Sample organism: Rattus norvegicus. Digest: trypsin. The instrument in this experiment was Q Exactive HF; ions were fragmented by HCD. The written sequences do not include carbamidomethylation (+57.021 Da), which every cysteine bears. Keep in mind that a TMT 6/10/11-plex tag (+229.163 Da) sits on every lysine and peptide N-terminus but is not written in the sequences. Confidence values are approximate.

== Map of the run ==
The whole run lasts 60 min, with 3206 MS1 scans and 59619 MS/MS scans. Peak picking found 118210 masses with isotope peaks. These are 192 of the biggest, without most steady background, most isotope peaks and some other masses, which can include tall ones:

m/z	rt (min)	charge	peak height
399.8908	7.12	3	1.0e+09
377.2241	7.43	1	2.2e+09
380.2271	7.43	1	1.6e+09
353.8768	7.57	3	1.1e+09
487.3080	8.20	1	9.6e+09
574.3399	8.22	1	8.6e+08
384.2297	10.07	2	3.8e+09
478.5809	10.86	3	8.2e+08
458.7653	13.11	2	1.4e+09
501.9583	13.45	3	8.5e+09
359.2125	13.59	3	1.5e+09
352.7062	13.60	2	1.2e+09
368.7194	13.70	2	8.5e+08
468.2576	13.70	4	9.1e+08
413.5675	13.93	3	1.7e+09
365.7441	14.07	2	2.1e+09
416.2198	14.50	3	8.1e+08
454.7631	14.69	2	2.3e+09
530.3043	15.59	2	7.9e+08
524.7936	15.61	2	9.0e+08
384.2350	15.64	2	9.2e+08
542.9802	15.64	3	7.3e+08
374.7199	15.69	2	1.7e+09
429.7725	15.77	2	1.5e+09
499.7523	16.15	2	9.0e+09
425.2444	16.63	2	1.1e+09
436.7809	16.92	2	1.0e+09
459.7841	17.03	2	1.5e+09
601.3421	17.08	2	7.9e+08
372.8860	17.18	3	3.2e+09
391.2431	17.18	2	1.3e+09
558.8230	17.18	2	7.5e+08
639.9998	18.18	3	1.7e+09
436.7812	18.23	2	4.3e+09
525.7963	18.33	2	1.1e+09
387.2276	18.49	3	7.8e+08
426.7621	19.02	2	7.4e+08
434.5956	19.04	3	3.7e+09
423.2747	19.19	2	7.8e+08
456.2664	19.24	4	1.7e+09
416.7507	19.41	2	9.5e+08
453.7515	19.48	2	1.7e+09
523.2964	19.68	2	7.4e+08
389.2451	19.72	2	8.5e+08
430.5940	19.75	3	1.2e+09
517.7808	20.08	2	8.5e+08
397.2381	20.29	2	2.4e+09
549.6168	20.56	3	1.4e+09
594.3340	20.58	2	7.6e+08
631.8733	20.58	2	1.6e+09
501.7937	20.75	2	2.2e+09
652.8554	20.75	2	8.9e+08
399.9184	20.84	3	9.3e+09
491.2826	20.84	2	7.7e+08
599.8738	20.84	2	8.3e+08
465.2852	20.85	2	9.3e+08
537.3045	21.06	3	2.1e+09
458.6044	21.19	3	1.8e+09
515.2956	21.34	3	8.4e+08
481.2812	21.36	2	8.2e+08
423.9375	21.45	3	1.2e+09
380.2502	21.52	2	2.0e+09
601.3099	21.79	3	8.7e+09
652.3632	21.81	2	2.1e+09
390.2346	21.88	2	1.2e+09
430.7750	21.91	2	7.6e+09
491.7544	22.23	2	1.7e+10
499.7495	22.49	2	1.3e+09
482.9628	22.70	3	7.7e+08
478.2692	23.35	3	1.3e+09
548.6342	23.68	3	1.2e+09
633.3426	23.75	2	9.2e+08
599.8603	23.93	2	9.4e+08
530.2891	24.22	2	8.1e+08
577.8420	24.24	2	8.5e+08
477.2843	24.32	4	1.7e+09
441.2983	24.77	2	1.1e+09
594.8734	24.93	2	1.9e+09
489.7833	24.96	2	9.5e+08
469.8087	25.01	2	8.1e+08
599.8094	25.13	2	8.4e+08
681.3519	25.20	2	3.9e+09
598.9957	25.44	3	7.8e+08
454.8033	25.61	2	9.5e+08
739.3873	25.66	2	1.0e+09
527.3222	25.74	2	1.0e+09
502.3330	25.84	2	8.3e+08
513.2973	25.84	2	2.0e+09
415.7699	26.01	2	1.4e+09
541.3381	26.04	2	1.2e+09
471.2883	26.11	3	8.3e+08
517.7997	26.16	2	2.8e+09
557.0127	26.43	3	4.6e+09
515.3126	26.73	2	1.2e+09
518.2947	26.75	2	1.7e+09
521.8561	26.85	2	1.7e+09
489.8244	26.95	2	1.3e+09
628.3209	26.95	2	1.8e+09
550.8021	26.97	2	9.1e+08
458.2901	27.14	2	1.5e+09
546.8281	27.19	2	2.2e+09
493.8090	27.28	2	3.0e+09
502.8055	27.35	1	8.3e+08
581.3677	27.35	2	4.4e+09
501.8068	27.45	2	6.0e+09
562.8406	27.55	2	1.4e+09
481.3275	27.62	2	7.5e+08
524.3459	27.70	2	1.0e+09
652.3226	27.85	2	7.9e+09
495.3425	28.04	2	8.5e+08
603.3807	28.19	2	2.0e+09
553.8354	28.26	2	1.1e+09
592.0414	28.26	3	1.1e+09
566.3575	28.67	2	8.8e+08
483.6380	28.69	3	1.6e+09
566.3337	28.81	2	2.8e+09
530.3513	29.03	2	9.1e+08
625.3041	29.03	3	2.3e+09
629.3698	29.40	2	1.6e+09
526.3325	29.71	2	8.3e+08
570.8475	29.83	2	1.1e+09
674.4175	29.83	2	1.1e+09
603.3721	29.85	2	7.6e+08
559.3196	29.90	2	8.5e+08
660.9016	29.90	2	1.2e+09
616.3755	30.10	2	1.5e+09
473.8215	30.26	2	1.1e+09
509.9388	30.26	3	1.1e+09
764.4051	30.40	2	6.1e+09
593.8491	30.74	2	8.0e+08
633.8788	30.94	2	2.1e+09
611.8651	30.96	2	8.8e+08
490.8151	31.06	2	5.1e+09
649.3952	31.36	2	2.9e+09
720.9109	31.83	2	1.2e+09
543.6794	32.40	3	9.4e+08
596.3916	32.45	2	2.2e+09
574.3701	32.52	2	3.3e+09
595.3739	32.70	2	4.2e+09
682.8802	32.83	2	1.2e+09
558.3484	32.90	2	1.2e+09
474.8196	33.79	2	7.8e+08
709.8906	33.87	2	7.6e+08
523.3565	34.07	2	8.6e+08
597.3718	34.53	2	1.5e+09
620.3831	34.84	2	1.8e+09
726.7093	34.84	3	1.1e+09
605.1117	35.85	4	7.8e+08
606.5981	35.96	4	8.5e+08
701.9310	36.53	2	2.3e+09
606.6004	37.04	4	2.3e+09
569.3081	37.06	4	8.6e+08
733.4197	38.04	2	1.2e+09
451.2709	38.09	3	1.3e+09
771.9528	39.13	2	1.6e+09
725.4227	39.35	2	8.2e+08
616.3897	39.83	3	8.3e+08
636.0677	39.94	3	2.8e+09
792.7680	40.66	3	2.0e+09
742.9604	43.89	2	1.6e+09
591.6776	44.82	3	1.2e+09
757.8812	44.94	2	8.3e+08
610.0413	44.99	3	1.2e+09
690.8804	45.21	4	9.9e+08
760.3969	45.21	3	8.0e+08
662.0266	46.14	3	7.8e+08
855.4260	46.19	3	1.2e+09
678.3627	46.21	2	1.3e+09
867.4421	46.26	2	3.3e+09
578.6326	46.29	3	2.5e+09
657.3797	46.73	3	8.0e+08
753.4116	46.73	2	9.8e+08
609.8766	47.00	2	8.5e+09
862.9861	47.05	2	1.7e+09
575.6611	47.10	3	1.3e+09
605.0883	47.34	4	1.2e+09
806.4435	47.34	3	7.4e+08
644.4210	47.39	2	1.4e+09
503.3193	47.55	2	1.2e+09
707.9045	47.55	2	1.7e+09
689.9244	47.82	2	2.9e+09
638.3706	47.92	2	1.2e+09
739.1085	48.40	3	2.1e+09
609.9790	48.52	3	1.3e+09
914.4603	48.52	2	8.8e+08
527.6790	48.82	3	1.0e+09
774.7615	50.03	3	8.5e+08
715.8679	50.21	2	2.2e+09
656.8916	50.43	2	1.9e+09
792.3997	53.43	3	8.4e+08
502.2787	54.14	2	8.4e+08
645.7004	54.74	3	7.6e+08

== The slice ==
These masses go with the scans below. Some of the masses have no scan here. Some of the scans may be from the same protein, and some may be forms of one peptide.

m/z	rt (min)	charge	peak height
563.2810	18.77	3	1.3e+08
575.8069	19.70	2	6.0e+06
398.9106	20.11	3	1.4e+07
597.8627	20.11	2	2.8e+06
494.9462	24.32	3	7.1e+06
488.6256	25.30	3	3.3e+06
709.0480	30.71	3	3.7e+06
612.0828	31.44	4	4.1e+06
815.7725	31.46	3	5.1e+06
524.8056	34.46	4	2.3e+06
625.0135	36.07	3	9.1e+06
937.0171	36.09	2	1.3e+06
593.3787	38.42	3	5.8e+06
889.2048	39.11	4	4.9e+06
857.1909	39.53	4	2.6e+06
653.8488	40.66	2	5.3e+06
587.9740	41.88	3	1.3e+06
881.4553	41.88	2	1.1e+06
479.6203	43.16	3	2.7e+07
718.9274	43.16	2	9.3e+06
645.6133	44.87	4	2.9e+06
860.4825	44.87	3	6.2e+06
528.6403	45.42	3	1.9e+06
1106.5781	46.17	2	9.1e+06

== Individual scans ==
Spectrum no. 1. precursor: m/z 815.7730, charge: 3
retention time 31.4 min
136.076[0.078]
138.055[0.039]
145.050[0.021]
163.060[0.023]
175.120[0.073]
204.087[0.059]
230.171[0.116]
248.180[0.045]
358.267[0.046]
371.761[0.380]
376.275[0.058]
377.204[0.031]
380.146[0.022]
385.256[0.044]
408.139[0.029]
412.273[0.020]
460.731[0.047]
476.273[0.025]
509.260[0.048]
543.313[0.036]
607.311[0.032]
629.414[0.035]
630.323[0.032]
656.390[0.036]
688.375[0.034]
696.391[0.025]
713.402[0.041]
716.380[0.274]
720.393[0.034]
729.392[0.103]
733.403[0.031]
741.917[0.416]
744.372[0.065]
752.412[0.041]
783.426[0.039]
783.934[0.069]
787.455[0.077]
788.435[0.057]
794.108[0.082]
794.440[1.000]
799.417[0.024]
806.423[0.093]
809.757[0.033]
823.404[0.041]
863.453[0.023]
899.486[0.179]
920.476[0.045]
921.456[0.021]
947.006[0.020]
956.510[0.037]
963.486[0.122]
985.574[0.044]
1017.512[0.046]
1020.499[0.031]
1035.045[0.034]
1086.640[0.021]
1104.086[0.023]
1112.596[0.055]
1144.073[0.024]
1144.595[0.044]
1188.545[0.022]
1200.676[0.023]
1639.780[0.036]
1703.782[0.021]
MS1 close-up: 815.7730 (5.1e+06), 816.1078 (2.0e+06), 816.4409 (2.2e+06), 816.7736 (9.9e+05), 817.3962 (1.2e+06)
Peptide candidates:
- M(+15.99)VMIQDGPQNTGADKPLR | very strong, 99%
Protein: Far upstream element-binding protein 1 (Fubp1, Q32PX7)
Marked peaks: y1 175.12; tag ion 230.17; y4^2+ 371.76; b1 377.20; y3 385.26; b2-CH4SO 412.27; b2 476.27; b3-CH4SO 543.31; b3 607.31; y11^2+ 713.40; b4 720.39; y12-NH3^2+ 733.40; y12^2+ 741.92; p-CH4SO^3+ 794.44; y13^2+ 799.42; p-H2O^3+ 809.76; y14^2+ 863.45; b6-CH4SO 899.49; b6 963.49; b7 1020.50; y17^2+ 1035.05; y8 1086.64; y9 1200.68; b14-CH4SO 1639.78; b14 1703.78

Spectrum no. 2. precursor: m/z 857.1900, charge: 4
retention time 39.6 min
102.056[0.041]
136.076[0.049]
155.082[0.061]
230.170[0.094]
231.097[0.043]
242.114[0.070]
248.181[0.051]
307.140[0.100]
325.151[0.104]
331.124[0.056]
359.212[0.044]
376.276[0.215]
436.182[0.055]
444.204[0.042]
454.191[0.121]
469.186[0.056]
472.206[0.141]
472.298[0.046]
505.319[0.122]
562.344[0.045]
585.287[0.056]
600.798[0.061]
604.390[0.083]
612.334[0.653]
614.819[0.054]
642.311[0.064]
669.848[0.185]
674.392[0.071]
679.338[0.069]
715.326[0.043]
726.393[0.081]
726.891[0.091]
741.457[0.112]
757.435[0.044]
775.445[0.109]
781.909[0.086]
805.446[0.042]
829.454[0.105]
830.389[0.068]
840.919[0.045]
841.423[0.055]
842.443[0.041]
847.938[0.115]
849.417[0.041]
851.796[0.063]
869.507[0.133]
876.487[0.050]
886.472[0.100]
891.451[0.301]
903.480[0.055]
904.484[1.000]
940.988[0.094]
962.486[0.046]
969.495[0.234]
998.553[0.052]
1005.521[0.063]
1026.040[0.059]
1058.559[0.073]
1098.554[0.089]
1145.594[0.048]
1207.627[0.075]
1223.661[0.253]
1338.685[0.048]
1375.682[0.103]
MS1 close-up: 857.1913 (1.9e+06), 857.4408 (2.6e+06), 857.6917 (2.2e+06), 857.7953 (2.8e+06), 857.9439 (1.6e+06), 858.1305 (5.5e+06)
Peptide candidates:
- EITTTEPGSTEIGVSDQLDPQEGAHVEK | very strong, 99%
Protein: a variant or close relative of Golgi brefeldin A resistant guanine nucleotide exchange factor 1 (Gbf1, F1M8X9)
Marked peaks: imm(E) 102.06; int(PG) 155.08; tag ion 230.17; int(TE) 231.10; int(PGS) 242.11; int(SDQ) 331.12; b1 359.21; y1 376.28; int(DQLD) 472.21; b2 472.30; y2 505.32; int(PGSTEI) 585.29; y3 604.39; y9^2+ 612.33; y10^2+ 669.85; b4 674.39; y11^2+ 726.39; y11^2+ 13C 726.89; y4 741.46; b5-H2O 757.44; b5 775.45; y12-NH3^2+ 781.91; y22^3+ 841.42; y13^2+ 847.94; y6 869.51; a6 876.49; b6-H2O 886.47; y14^2+ 891.45; b6 904.48; y15^2+ 940.99; y16^2+ 969.50; y7 998.55; y17^2+ 1026.04; b8 1058.56; b9 1145.59; y9 1223.66; y10 1338.69; b11 1375.68

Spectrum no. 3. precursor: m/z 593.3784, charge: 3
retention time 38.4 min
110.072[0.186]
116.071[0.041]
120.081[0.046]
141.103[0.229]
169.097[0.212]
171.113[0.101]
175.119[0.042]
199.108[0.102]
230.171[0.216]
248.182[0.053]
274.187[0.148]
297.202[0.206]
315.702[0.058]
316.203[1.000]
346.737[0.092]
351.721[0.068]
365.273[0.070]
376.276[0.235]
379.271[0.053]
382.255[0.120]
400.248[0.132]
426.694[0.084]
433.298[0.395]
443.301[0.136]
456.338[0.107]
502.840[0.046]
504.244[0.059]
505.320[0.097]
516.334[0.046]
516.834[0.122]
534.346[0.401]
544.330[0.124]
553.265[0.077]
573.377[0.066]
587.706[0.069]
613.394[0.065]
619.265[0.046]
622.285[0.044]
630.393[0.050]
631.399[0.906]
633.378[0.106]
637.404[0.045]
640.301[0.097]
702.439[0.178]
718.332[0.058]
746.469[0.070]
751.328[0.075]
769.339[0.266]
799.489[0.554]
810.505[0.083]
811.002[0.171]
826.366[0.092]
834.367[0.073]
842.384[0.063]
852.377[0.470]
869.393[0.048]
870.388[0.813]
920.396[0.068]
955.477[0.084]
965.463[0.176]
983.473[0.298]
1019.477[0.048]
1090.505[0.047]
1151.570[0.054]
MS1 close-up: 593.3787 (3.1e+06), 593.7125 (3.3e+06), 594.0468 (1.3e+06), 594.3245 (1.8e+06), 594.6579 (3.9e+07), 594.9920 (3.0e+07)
Peptide candidates:
- KGIQFLQEK | strong, 90%
Protein: Golgi brefeldin A resistant guanine nucleotide exchange factor 1 (Gbf1, F1M8X9)
Marked peaks: imm(F) 120.08; tag ion 230.17; y1 376.28; b3^2+ 379.27; b4^2+ 443.30; y2 505.32; b5^2+ 516.83; b6^2+ 573.38; p-NH3^3+ 587.71; y3 633.38; b7^2+ 637.40; y4 746.47

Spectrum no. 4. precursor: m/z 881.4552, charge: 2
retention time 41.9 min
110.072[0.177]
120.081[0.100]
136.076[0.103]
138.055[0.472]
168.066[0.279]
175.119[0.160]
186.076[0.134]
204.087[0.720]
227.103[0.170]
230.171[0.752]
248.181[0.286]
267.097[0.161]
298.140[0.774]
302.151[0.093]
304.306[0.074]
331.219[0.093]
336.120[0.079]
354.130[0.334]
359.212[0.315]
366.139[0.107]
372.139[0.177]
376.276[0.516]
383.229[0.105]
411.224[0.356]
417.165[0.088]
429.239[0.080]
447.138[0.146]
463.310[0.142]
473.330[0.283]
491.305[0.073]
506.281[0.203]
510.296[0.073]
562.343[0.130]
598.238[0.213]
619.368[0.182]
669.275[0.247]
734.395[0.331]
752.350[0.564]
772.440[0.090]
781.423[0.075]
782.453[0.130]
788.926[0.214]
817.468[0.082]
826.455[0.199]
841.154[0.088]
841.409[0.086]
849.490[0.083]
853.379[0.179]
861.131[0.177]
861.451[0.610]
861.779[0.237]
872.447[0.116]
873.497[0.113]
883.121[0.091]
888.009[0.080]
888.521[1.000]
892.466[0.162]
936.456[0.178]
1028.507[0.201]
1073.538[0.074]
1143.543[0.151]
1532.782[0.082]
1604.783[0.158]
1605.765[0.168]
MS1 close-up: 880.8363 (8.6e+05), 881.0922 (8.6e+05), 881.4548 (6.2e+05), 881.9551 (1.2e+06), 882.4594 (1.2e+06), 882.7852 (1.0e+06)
Peptide candidates:
- EFIDSDFSESK | very strong, 99%
Protein: Transcription factor Dp-2 (Tfdp2, A0ABK0LN42)
Marked peaks: imm(F) 120.08; tag ion 230.17; a1 331.22; b1 359.21; y1 376.28; y2 463.31; b2 506.28; b3 619.37; b4 734.40; y5 826.46; p-H2O^2+ 872.45; b6 936.46; y7 1028.51; y8 1143.54

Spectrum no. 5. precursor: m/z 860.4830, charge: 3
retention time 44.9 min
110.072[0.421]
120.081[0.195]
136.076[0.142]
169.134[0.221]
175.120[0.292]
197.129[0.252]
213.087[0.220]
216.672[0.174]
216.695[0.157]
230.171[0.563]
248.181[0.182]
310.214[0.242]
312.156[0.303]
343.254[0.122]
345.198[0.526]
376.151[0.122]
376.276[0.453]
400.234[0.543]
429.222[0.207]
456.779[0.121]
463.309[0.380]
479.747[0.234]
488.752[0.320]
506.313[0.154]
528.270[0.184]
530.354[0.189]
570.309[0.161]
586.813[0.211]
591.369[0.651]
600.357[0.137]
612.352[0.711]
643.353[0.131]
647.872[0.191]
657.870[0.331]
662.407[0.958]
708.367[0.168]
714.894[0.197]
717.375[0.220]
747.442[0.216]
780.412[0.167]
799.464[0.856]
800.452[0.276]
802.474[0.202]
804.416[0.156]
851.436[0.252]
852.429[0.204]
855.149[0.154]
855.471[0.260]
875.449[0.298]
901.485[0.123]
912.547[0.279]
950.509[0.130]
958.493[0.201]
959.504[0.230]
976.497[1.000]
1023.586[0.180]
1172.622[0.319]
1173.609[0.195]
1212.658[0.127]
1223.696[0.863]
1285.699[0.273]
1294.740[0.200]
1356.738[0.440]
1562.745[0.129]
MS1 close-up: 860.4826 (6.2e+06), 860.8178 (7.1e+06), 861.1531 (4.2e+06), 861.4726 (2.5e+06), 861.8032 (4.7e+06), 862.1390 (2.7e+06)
Peptide candidates:
- DPQFSATPVLAPDVIHAQSK | very strong, 99%
Protein: non-specific serine/threonine protein kinase (Cdc42bpg, D3Z837)
Marked peaks: imm(H) 110.07; imm(F) 120.08; int(PV-CO) 169.13; int(PV) 197.13; int(PD) 213.09; tag ion 230.17; int(PVL) 310.21; int(PDV) 312.16; b1 345.20; y1 376.28; y5^2+ 400.23; y6^2+ 456.78; y2 463.31; y7^2+ 506.31; b3 570.31; y3 591.37; y9^2+ 612.35; y10^2+ 647.87; y4 662.41; b4 717.38; y5 799.46; y13^2+ 802.47; b5 804.42; b6 875.45; y6 912.55; b16-H2O^2+ 950.51; b7-H2O 958.49; b7-H2O 13C 959.50; b7 976.50; b9 1172.62; y9 1223.70; b10 1285.70; y10 1294.74; b11 1356.74

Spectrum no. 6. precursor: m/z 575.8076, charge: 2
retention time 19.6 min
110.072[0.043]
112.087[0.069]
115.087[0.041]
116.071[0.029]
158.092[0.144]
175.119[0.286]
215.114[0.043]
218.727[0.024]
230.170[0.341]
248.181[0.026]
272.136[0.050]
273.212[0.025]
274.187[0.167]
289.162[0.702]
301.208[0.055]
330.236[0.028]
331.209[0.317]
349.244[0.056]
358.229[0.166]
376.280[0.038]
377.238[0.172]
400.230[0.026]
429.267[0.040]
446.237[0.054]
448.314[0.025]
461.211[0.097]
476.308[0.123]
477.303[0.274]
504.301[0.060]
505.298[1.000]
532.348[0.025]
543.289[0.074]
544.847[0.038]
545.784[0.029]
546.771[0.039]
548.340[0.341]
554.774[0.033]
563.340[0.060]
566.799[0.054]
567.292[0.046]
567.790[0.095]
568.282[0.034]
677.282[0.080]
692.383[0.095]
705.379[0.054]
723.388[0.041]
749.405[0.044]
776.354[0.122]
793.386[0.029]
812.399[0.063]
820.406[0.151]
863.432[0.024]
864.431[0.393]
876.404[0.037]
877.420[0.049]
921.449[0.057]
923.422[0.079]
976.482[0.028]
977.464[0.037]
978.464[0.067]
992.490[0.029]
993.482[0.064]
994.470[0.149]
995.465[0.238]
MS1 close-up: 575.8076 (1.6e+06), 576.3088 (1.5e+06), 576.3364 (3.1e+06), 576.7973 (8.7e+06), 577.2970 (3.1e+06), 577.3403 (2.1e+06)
Peptide candidates:
- QAFEN(+0.98)GVR | very strong, 99%
Protein: Isoform PC5A of Proprotein convertase subtilisin/kexin type 5 (Pcsk5, P41413-2) (or a close relative)
Marked peaks: imm(R-NH3) 112.09; y1-NH3 158.09; y1 175.12; tag ion 230.17; y2 274.19; a1 330.24; y3 331.21; b1 358.23; b2 429.27; y4 446.24; a3 548.34; p-H2O^2+ 566.80; p-NH3^2+ 567.29; b4 705.38; y7-NH3 776.35; y7 793.39; b5 820.41; b6 877.42

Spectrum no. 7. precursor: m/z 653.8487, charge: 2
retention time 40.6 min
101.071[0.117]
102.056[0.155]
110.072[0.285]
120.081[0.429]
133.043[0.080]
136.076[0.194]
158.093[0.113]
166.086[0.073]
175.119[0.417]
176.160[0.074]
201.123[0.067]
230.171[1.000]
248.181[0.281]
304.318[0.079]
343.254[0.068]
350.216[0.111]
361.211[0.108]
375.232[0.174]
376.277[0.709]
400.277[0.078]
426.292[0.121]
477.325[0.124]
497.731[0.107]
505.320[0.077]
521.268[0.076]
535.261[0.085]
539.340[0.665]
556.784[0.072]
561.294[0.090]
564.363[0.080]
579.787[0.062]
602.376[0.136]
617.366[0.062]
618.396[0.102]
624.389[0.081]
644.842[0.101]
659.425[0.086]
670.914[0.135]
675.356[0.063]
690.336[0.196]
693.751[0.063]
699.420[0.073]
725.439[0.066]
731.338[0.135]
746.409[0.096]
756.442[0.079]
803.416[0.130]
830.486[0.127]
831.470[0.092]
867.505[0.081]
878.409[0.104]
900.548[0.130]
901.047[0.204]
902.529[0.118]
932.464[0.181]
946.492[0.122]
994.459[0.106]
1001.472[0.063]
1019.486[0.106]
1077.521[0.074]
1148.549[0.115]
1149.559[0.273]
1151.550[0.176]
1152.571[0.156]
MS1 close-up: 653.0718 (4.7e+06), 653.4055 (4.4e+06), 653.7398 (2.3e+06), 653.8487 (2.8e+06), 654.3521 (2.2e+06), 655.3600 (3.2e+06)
Peptide candidates:
- MAEELESLR | very strong, 99%
Protein: non-specific serine/threonine protein kinase (Cdc42bpg, D3Z837)
Marked peaks: imm(E) 102.06; y1-NH3 158.09; y1 175.12; tag ion 230.17; b1 361.21; y3 375.23; b3 561.29; y5 617.37; p-H2O^2+ 644.84; b4 690.34; y6 746.41; b5 803.42; b6 932.46; y8 946.49; b7-H2O 1001.47; b7 1019.49

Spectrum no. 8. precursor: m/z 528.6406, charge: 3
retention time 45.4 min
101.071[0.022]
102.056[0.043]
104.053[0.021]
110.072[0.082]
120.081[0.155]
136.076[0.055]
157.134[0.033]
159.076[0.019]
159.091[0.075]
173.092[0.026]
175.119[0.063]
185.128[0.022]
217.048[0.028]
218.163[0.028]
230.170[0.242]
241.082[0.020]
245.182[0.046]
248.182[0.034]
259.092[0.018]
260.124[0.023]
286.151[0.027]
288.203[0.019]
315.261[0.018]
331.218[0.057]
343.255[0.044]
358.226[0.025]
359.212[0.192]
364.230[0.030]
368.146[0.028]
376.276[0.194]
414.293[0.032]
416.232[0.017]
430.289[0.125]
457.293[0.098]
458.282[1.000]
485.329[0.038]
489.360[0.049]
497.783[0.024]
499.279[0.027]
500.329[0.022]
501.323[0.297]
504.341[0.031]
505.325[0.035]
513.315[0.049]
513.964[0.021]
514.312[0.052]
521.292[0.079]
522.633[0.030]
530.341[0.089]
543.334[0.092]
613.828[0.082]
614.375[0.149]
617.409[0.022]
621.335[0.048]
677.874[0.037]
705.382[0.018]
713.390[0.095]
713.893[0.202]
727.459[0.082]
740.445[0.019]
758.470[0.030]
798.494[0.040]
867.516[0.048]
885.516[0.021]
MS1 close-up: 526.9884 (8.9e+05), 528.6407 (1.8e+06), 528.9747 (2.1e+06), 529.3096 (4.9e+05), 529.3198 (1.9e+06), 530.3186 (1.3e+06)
Peptide candidates:
- LAEALASATEK with a sodium ion in place of a proton (+21.982 Da); the site is not settled | strong, 90%
Protein: Tudor-interacting repair regulator protein (Nudt16l1, A0A8I6A320)
Marked peaks: imm(E) 102.06; tag ion 230.17; a1 315.26; b1 343.26; y1 376.28; b2 414.29; y8^2+ 521.29; p-H2O^3+ 522.63; b3 543.33; b4 614.38; y10^2+ 621.34; b5 727.46; b6 798.49; b7-H2O 867.52; b7 885.52

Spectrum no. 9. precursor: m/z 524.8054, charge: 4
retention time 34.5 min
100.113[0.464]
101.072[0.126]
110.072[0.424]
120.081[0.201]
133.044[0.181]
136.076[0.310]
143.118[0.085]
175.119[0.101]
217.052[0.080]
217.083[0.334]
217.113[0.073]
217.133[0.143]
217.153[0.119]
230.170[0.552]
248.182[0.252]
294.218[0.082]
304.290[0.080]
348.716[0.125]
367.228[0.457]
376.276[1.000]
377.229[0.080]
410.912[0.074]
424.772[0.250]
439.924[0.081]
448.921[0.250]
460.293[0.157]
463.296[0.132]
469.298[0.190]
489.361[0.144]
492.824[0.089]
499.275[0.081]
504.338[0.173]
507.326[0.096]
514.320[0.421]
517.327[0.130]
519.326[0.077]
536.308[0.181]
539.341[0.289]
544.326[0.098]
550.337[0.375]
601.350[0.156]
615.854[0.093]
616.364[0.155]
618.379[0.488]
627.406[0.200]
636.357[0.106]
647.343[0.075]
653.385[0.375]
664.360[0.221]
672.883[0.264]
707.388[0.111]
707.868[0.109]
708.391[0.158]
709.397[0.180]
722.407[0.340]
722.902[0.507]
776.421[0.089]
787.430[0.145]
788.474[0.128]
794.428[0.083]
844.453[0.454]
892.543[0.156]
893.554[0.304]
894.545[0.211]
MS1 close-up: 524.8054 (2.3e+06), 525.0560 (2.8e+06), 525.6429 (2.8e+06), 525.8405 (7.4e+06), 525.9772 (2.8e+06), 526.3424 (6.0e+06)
Peptide candidates:
- KIFHDMNVNYK | very strong, 99%
Protein: Glutaredoxin-2, mitochondrial (Glrx2, Q6AXW1)
Marked peaks: imm(H) 110.07; imm(F) 120.08; imm(Y) 136.08; tag ion 230.17; b1^2+ 294.22; b5^3+ 367.23; y1 376.28; b6^3+ 410.91; b7^3+ 448.92; b4^2+ 492.82; y6^2+ 499.28; y2 539.34; b5^2+ 550.34; b6^2+ 615.85; y3-NH3 636.36; y3 653.39; b7-NH3^2+ 664.36; b7^2+ 672.88; b8^2+ 722.41

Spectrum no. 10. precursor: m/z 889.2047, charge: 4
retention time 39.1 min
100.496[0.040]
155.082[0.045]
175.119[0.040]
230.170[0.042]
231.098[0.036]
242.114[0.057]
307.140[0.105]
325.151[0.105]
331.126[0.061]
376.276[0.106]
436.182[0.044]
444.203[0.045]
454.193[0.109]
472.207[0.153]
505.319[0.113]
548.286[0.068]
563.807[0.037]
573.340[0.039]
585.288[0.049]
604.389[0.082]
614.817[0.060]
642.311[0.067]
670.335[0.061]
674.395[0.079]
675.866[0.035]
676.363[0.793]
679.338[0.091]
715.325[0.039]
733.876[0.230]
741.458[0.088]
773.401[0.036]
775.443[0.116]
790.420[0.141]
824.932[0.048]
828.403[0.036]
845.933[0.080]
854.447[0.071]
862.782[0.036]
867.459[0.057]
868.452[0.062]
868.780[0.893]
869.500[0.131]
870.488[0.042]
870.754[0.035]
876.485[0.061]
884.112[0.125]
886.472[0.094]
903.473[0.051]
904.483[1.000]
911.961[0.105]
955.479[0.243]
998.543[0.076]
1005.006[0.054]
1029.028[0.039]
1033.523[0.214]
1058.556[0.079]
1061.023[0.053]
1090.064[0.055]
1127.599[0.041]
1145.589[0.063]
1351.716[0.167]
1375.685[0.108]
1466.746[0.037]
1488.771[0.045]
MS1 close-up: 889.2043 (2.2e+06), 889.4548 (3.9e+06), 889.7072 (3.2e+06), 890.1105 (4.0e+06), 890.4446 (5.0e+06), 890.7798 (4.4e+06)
Peptide candidates:
- EITTTEPGSTEIGVSDQLDPQQEGAHVEK | very strong, 99%
Protein: Golgi brefeldin A resistant guanine nucleotide exchange factor 1 (Gbf1, F1M8X9)
Marked peaks: int(PG) 155.08; tag ion 230.17; int(TE) 231.10; int(PGS) 242.11; int(SDQ) 331.13; y1 376.28; int(DQLD) 472.21; y2 505.32; y8^2+ 563.81; b3 573.34; int(PGSTEI) 585.29; y3 604.39; b4 674.40; y10^2+ 676.36; y11^2+ 733.88; b5 775.44; y12^2+ 790.42; y13-NH3^2+ 845.93; y13^2+ 854.45; y6 869.50; a6 876.49; y23^3+ 884.11; b6-H2O 886.47; b6 904.48; y14^2+ 911.96; y15^2+ 955.48; y7 998.54; y16^2+ 1005.01; y17^2+ 1033.52; b8 1058.56; y18^2+ 1090.06; b9 1145.59; y10 1351.72; b11 1375.69; y11 1466.75; b12 1488.77

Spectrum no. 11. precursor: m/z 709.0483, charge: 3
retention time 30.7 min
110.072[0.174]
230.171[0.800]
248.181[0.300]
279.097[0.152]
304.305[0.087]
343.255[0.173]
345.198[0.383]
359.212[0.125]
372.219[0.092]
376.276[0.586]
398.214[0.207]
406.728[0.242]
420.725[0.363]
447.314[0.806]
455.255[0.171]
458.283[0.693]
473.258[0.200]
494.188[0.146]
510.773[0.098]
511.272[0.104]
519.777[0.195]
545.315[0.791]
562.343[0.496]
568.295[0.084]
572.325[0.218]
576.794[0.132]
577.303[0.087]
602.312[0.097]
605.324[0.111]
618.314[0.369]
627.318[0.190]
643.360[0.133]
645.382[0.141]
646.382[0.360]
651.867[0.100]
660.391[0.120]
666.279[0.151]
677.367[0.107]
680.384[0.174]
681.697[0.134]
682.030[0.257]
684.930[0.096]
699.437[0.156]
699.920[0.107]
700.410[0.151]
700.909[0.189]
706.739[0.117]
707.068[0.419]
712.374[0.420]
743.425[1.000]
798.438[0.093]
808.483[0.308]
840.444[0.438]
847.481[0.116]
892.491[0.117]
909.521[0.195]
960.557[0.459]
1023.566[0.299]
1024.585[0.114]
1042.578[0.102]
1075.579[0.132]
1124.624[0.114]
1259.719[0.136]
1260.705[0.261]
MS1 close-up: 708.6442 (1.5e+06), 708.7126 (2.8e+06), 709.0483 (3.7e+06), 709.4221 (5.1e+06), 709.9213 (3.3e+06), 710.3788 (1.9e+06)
Peptide candidates: unidentified

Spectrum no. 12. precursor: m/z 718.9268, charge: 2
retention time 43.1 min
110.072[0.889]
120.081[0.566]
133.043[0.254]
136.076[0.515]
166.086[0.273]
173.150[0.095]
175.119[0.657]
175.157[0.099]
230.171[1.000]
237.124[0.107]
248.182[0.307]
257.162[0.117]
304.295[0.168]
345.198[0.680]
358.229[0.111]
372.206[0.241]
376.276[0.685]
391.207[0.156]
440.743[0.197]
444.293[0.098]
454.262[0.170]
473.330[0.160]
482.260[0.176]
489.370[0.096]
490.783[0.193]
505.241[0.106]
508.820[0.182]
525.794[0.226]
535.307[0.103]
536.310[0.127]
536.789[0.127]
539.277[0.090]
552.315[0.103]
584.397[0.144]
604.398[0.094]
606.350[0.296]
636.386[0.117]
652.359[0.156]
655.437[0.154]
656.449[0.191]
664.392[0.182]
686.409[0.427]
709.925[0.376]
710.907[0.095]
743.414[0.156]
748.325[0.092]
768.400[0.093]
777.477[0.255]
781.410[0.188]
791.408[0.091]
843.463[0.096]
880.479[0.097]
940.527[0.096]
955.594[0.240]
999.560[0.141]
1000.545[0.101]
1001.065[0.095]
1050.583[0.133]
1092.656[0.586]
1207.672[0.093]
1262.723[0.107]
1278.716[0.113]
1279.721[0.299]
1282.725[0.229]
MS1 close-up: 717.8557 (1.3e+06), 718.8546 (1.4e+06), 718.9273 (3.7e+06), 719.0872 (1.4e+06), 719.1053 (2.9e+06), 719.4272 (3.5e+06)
Peptide candidates:
- DHGLEVLGLVR | very strong, 99%
Protein: Tudor-interacting repair regulator protein (Nudt16l1, A0A8I6A320)
Marked peaks: imm(H) 110.07; y1 175.12; tag ion 230.17; y2-NH3 257.16; b1 345.20; b5^2+ 391.21; b6^2+ 440.74; y4 444.29; a2 454.26; b2 482.26; b8^2+ 525.79; b3 539.28; b4 652.36; y6 656.45; p-H2O^2+ 709.93; b5 781.41; b6 880.48; y9 955.59; b8 1050.58; y10 1092.66; b10 1262.72

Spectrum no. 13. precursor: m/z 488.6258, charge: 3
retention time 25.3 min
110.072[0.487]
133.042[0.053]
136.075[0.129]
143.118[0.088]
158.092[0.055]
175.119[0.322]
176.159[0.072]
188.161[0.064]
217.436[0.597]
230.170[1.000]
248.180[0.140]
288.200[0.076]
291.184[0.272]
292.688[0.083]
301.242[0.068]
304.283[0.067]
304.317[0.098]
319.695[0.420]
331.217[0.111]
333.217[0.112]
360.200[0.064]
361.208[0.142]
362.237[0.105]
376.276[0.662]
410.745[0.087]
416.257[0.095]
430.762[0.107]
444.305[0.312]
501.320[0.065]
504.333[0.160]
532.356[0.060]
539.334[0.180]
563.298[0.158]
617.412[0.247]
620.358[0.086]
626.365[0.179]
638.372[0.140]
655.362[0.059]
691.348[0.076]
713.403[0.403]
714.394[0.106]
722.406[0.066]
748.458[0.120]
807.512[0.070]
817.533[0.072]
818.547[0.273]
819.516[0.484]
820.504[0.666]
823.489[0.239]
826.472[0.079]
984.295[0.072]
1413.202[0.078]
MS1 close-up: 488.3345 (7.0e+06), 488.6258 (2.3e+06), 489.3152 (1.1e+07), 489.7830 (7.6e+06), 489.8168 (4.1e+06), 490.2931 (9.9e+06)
Peptide candidates:
- TIHGISSYK | very strong, 99%
Protein: Microtubule-associated protein 7 (Map7, A0ABK0L9L9)
Marked peaks: imm(H) 110.07; imm(Y) 136.08; tag ion 230.17; b3^2+ 291.18; b4^2+ 319.70; b1 331.22; y1 376.28; b6-H2O^2+ 410.75; b2 444.31; y2 539.33; y3 626.37; b4 638.37; y4 713.40; b6-H2O 820.50; y5 826.47

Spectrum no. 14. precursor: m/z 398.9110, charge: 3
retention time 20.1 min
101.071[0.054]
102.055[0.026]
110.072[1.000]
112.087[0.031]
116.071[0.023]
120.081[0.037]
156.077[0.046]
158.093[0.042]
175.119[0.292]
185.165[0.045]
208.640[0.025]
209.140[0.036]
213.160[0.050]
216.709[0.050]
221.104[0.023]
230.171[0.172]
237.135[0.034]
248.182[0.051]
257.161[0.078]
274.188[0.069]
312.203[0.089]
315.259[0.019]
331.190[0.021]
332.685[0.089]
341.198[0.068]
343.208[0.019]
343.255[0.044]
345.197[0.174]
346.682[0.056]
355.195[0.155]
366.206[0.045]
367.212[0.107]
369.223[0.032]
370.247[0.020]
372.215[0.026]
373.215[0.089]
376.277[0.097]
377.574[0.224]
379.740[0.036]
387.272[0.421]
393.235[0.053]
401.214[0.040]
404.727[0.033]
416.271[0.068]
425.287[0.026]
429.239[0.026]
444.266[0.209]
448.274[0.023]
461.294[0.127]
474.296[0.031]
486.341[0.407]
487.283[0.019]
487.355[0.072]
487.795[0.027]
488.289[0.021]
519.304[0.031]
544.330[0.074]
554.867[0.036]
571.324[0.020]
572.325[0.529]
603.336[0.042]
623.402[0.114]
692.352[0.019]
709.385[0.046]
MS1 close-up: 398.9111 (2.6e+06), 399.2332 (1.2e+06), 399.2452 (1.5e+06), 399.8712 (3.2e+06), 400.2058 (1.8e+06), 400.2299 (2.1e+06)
Peptide candidates:
- DVQHVIVR | very strong, 99%
Protein: Isoform PC5A of Proprotein convertase subtilisin/kexin type 5 (Pcsk5, P41413-2) (or a close relative)
Marked peaks: imm(Q) 101.07; imm(H) 110.07; imm(R-NH3) 112.09; y1-NH3 158.09; y1 175.12; int(VI-CO) 185.17; int(HV-CO) 209.14; int(VI) 213.16; tag ion 230.17; int(HV) 237.14; y2-NH3 257.16; y2 274.19; y5^2+ 312.20; b1 345.20; b4-NH3^2+ 346.68; b4^2+ 355.20; y3-NH3 370.25; y3 387.27; p-NH3^3+ 393.24; b5^2+ 404.73; a2 416.27; b2 444.27; y4 486.34; a3 544.33; b3 572.33; y5 623.40; b4-NH3 692.35; b4 709.39

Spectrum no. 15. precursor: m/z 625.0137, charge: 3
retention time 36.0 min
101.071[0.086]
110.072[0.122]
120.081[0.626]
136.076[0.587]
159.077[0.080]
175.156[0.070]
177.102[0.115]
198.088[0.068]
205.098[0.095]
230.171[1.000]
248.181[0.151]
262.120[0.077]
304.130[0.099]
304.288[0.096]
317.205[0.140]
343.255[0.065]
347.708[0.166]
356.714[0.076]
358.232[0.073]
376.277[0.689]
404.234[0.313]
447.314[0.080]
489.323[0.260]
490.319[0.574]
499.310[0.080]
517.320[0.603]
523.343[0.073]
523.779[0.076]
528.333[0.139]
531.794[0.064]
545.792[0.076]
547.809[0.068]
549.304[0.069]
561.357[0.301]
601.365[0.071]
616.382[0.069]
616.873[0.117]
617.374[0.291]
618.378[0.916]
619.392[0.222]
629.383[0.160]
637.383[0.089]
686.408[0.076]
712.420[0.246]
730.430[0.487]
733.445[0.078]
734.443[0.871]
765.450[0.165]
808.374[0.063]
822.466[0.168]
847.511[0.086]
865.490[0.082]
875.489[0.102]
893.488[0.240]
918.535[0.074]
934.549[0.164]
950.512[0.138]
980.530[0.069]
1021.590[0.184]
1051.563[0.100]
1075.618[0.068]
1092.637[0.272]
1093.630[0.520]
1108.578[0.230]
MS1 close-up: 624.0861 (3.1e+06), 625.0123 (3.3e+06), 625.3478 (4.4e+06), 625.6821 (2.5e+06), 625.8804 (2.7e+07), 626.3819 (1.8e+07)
Peptide candidates:
- IGQTTYGTGFGANK | very strong, 99%
Protein: Interferon-induced, double-stranded RNA-activated protein kinase (Eif2ak2, Q63184)
Marked peaks: imm(Q) 101.07; imm(F) 120.08; imm(Y) 136.08; int(GT) 159.08; int(GF-CO) 177.10; int(GF) 205.10; tag ion 230.17; int(GFG) 262.12; b1 343.26; y1 376.28; y2 490.32; b3 528.33; y3 561.36; y4 618.38; b4 629.38; b5-H2O 712.42; b5 730.43; y5 765.45; y6 822.47; b6-H2O 875.49; b6 893.49; b7 950.51; y8 980.53; b8 1051.56; b9 1108.58

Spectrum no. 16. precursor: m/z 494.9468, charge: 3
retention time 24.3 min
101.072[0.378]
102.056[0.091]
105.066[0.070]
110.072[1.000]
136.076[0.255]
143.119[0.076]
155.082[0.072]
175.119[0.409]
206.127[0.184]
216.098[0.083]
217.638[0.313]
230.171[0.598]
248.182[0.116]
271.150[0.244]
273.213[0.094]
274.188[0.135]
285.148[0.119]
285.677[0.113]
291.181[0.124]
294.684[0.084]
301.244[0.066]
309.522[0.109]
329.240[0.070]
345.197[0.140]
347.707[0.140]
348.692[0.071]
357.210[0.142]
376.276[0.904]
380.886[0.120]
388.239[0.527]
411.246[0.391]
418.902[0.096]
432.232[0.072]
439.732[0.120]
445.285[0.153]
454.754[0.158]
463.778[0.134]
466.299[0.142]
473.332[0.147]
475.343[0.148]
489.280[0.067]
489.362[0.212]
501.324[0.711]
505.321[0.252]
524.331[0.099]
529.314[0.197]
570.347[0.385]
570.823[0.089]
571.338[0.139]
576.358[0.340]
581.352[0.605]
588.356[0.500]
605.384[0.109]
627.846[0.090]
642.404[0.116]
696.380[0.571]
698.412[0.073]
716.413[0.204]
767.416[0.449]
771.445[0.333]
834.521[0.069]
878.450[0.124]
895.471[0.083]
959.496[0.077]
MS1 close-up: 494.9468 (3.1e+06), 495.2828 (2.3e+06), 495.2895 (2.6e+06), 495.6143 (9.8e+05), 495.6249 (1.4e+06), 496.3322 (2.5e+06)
Peptide candidates:
- ASLSQADGLHVR | very strong, 99%
Protein: non-specific serine/threonine protein kinase (Cdc42bpg, D3Z837)
Marked peaks: imm(Q) 101.07; imm(H) 110.07; y1 175.12; y3^2+ 206.13; int(SQ) 216.10; tag ion 230.17; a1 273.21; y2 274.19; y5^2+ 291.18; y6^2+ 348.69; b2 388.24; y3 411.25; y8-NH3^2+ 439.73; a3 473.33; b3 501.32; y4 524.33; b4-H2O 570.35; y5 581.35; b4 588.36; y6 696.38; b5 716.41; y7 767.42; y8-NH3 878.45; y8 895.47; b8 959.50

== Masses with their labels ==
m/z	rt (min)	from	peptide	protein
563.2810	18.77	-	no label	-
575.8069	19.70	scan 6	QAFEN(+0.98)GVR	Pcsk5 (or a close relative)
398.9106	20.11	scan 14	DVQHVIVR	Pcsk5 (or a close relative)
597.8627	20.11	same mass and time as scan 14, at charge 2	DVQHVIVR	Pcsk5 (or a close relative)
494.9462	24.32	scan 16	ASLSQADGLHVR	Cdc42bpg
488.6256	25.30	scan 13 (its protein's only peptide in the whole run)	TIHGISSYK	Map7 (rests on one peptide)
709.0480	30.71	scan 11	no label	-
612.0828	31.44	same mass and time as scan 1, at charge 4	M(+15.99)VMIQDGPQNTGADKPLR	Fubp1
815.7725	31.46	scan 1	M(+15.99)VMIQDGPQNTGADKPLR	Fubp1
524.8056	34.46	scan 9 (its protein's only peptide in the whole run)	KIFHDMNVNYK	Glrx2 (rests on one peptide)
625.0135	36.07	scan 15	IGQTTYGTGFGANK	Eif2ak2
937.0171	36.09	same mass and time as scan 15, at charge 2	IGQTTYGTGFGANK	Eif2ak2
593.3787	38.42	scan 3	KGIQFLQEK	Gbf1
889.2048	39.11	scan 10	EITTTEPGSTEIGVSDQLDPQQEGAHVEK	Gbf1
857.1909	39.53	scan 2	EITTTEPGSTEIGVSDQLDPQEGAHVEK	a variant or close relative of Gbf1
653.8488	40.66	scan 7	MAEELESLR	Cdc42bpg
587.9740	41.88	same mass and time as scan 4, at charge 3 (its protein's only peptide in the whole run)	EFIDSDFSESK	Tfdp2 (rests on one peptide)
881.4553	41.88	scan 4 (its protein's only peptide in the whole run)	EFIDSDFSESK	Tfdp2 (rests on one peptide)
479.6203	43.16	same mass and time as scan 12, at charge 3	DHGLEVLGLVR	Nudt16l1
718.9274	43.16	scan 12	DHGLEVLGLVR	Nudt16l1
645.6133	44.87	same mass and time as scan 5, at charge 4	DPQFSATPVLAPDVIHAQSK	Cdc42bpg
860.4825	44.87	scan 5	DPQFSATPVLAPDVIHAQSK	Cdc42bpg
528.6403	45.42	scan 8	LAEALASATEK + a sodium ion in place of a proton (+21.982 Da) (site open)	Nudt16l1
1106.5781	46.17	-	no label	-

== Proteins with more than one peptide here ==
- Scans 2, 3 and 10: 3 peptides of Golgi brefeldin A resistant guanine nucleotide exchange factor 1 (Gbf1, F1M8X9) or of its close relatives.
- Scans 5, 7 and 16: 3 peptides of non-specific serine/threonine protein kinase (Cdc42bpg, D3Z837). These scans cover residues 475-486, 711-719 and 1009-1028 of its 1557 residues.
- Scans 6 and 14: 2 peptides of Isoform PC5A of Proprotein convertase subtilisin/kexin type 5 (Pcsk5, P41413-2). These scans cover residues 292-299 and 412-419 of its 915 residues. Each could also come from a close relative.
- Scans 8 and 12: 2 peptides of Tudor-interacting repair regulator protein (Nudt16l1, A0A8I6A320). These scans cover residues 146-156 and 200-210 of its 223 residues.